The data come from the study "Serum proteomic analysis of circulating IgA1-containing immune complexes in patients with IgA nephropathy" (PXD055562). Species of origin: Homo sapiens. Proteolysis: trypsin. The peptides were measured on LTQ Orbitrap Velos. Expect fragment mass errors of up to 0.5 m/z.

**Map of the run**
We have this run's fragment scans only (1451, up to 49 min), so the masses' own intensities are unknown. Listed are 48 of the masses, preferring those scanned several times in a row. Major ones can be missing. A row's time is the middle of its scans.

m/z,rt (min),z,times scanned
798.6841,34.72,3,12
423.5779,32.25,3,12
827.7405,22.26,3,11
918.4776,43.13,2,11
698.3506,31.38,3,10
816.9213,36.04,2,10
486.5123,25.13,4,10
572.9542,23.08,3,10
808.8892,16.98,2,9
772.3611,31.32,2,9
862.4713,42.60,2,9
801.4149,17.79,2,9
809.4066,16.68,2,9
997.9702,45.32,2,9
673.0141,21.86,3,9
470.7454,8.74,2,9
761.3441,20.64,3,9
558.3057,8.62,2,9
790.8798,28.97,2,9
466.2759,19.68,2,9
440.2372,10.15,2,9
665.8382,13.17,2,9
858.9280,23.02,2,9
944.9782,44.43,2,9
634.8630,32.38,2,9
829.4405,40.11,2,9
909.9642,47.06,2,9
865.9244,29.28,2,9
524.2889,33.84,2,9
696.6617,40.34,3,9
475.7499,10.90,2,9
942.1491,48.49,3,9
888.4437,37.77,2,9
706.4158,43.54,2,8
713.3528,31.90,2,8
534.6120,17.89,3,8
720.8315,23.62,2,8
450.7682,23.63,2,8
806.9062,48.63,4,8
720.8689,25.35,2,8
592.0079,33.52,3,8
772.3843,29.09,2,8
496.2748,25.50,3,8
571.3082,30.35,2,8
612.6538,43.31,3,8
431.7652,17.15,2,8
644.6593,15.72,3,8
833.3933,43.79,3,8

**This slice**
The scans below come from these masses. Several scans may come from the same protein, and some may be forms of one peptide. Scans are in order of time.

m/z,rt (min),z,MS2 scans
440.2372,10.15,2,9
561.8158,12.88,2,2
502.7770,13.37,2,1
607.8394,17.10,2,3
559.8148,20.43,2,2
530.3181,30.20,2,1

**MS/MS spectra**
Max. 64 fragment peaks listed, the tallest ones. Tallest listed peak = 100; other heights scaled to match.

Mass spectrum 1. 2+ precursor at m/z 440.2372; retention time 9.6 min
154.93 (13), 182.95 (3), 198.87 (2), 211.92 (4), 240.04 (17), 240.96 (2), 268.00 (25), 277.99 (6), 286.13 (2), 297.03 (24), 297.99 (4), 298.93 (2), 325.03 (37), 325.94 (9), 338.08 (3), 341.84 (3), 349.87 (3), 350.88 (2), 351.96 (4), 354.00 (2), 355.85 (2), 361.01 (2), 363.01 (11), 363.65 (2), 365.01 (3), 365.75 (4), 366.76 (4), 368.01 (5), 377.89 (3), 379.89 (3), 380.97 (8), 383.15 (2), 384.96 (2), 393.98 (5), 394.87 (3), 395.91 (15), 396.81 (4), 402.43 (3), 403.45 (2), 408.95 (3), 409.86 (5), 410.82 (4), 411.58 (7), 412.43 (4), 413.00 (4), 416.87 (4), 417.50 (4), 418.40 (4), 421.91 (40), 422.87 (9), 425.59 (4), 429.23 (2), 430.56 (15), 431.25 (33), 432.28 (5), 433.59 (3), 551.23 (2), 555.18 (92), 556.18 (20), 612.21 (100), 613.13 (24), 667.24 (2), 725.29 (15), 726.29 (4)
Sequences that fit:
1. GPIGPPGER - high
From: Collagen alpha-1(II) chain (COL2A1, P02458)
Identified fragments:
b2 154.93
a3 240.04
b3 268.00
a4 297.03
b4 325.03
y3 361.01
y7++ 363.01
precursor-H2O++ 431.25
y5 555.18
y5 isotope 556.18
y6 612.21
y6 isotope 613.13
y7 725.29
y7 isotope 726.29

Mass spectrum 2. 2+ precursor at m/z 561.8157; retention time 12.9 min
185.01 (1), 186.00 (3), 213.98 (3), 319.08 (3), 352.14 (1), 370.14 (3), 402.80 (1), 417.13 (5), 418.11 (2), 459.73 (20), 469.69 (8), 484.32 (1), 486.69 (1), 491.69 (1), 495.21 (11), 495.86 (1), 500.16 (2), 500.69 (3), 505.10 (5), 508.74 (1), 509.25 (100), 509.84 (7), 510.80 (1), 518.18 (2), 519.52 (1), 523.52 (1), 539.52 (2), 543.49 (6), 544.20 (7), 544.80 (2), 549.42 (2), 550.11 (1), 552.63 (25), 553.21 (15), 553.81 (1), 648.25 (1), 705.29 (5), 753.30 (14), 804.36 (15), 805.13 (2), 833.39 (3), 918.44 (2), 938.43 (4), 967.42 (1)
Sequences that fit: unknown

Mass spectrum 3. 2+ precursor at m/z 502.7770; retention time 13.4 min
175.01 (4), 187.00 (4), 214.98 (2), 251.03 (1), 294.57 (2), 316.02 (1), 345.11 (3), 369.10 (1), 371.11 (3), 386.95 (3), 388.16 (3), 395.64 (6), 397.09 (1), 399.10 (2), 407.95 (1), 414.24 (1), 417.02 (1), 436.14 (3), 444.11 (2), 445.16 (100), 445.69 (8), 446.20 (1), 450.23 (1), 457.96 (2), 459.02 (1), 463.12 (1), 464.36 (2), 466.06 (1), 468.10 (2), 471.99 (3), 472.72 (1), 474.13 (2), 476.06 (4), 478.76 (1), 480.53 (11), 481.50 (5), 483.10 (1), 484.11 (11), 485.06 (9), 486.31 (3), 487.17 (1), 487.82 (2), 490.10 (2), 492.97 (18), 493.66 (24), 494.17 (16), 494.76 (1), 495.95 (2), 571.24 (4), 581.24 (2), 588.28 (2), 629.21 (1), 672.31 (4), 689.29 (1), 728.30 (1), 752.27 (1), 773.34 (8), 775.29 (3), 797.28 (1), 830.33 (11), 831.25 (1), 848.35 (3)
Sequences that fit:
1. DVTTSIGRR - high
From: Apolipoprotein B-100 (APOB, P04114)
Identified fragments:
y1 175.01
a2 187.00
b2 214.98
y5++ 294.57
y6++ 345.11
y3-NH3 371.11
y3 388.16
y7++ 395.64
b4-H2O 399.10
y8++ 445.16
y4-NH3 484.11
precursor-H2O++ 493.66
y5-NH3 571.24
y5 588.28
y6-NH3 672.31
y7-NH3 773.34
b8 830.33
b8 isotope 831.25

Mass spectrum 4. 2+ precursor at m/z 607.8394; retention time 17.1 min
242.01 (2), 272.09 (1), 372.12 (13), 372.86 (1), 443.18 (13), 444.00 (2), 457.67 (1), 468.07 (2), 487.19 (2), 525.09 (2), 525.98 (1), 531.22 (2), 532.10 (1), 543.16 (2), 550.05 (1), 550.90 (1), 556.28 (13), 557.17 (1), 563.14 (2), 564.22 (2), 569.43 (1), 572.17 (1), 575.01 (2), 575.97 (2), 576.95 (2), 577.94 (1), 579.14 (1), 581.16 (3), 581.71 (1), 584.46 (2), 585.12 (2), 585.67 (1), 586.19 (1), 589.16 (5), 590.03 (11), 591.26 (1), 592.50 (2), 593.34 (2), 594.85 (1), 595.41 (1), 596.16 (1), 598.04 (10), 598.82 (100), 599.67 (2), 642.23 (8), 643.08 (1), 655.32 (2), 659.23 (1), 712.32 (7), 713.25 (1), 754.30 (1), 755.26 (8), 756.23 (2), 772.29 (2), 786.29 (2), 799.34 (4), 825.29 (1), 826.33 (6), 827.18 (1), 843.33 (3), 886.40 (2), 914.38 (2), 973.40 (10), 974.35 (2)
Sequences that fit:
1. QISSSGVIAPGAK - high
From: Apolipoprotein B-100 (APOB, P04114)
Identified fragments:
y4 372.12
y5 443.18
y5 isotope 444.00
y6 556.28
y6 isotope 557.17
precursor-H2O++ 598.82
b7-NH3 642.23
b7-NH3 isotope 643.08
y7 655.32
y8 712.32
y8 isotope 713.25
b8-NH3 755.26
b8-NH3 isotope 756.23
b8 772.29
y9 799.34
b9-NH3 826.33
b9-NH3 isotope 827.18
b9 843.33
y11 973.40
y11 isotope 974.35

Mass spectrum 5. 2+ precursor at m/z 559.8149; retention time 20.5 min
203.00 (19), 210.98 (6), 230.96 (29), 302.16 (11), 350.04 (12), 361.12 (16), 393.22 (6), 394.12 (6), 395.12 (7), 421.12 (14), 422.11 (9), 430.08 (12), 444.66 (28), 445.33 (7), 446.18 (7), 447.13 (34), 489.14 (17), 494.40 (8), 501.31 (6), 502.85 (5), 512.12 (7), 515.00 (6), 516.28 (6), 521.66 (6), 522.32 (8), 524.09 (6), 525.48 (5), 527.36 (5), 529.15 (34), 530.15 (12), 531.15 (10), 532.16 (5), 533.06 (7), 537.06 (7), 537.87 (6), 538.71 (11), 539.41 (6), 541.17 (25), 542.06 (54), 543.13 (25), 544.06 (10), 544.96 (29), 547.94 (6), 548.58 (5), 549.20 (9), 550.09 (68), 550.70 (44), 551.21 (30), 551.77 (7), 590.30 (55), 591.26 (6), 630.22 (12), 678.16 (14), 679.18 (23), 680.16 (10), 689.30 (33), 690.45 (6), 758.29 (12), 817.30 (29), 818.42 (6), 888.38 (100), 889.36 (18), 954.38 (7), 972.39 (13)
Sequences that fit:
1. MVAQVTQTLK - high
From: Apolipoprotein B-100 (APOB, P04114)
Identified fragments:
a2 203.00
b2 230.96
b3 302.16
y3 361.12
b4 430.08
y8++ 444.66
y4 489.14
y9++ 494.40
b5-NH3 512.12
b5 529.15
b5 isotope 530.15
precursor-H2O++ 550.70
y5 590.30
y5 isotope 591.26
b6 630.22
y6 689.30
y6 isotope 690.45
b7 758.29
y7 817.30
y7 isotope 818.42
y8 888.38
y8 isotope 889.36
b9-H2O 954.38
b9 972.39

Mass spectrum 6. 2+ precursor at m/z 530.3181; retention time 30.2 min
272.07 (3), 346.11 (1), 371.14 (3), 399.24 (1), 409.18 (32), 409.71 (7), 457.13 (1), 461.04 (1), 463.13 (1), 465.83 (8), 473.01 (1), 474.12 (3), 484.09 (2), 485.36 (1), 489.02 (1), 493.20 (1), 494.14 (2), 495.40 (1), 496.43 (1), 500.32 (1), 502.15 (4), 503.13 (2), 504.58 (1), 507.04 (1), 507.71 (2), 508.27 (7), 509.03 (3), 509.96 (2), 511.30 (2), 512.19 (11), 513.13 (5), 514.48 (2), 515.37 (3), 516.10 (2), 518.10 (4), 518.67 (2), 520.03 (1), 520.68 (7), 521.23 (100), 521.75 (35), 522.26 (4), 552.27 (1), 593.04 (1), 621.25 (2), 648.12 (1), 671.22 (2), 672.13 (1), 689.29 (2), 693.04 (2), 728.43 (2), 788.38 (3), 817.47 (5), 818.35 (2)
Sequences that fit:
1. ELPVLHVPR - high
From: Apolipoprotein B-100 (APOB, P04114)
Identified fragments:
y2 272.07
y3 371.14
y7++ 409.18
y8++ 465.83
y4 508.27
precursor-H2O++ 521.23
y5 621.25
b7 788.38
y7 817.47
y7 isotope 818.35

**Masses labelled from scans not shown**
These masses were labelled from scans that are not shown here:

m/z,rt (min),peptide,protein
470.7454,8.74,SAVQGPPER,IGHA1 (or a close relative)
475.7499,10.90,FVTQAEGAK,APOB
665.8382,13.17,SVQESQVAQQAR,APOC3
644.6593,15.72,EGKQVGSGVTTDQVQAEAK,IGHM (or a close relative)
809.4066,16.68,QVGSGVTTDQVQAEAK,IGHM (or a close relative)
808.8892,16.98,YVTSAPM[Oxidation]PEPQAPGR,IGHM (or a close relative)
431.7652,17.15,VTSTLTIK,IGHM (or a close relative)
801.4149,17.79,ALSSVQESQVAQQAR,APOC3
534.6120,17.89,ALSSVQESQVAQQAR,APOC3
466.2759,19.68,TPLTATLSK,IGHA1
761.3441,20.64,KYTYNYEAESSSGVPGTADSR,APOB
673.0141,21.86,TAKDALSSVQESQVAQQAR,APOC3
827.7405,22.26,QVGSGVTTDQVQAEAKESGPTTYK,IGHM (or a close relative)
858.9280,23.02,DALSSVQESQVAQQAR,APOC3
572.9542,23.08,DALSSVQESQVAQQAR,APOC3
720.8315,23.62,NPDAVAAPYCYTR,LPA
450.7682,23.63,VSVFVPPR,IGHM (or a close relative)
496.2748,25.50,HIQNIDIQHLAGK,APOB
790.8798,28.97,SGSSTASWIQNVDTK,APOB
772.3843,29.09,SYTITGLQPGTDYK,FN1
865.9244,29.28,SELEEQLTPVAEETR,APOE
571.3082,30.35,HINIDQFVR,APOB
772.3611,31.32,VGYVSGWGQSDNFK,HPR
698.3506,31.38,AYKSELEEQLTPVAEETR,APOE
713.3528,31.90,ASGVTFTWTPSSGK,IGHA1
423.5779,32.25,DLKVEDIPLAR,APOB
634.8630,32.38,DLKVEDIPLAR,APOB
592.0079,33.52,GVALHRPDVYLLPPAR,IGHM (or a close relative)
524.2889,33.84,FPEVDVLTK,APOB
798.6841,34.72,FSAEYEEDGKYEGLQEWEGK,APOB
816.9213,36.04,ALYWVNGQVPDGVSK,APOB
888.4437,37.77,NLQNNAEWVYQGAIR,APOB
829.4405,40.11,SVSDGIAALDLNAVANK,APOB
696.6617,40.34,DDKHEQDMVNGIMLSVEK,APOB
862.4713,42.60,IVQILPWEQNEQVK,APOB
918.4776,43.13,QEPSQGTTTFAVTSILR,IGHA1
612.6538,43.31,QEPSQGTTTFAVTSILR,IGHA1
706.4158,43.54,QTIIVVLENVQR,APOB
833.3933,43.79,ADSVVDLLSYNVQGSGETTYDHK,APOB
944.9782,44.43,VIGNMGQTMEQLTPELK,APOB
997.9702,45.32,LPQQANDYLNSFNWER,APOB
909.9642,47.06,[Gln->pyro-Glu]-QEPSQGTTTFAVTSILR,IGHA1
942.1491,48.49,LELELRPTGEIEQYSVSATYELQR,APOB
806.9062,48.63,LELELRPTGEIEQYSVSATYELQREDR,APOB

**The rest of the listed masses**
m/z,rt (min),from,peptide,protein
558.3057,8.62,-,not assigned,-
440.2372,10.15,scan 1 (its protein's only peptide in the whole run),GPIGPPGER,COL2A1 (rests on one peptide)
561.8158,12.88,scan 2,not assigned,-
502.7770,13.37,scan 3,DVTTSIGRR,APOB
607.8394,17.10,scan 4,QISSSGVIAPGAK,APOB
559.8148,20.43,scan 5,MVAQVTQTLK,APOB
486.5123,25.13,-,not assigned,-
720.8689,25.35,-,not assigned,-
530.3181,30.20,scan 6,ELPVLHVPR,APOB

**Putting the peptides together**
- Scans 3, 4, 5 and 6: 4 peptides of Apolipoprotein B-100 (APOB, P04114). These scans cover residues 278-287, 847-859, 3303-3311 and 3691-3699 of its 4563 residues.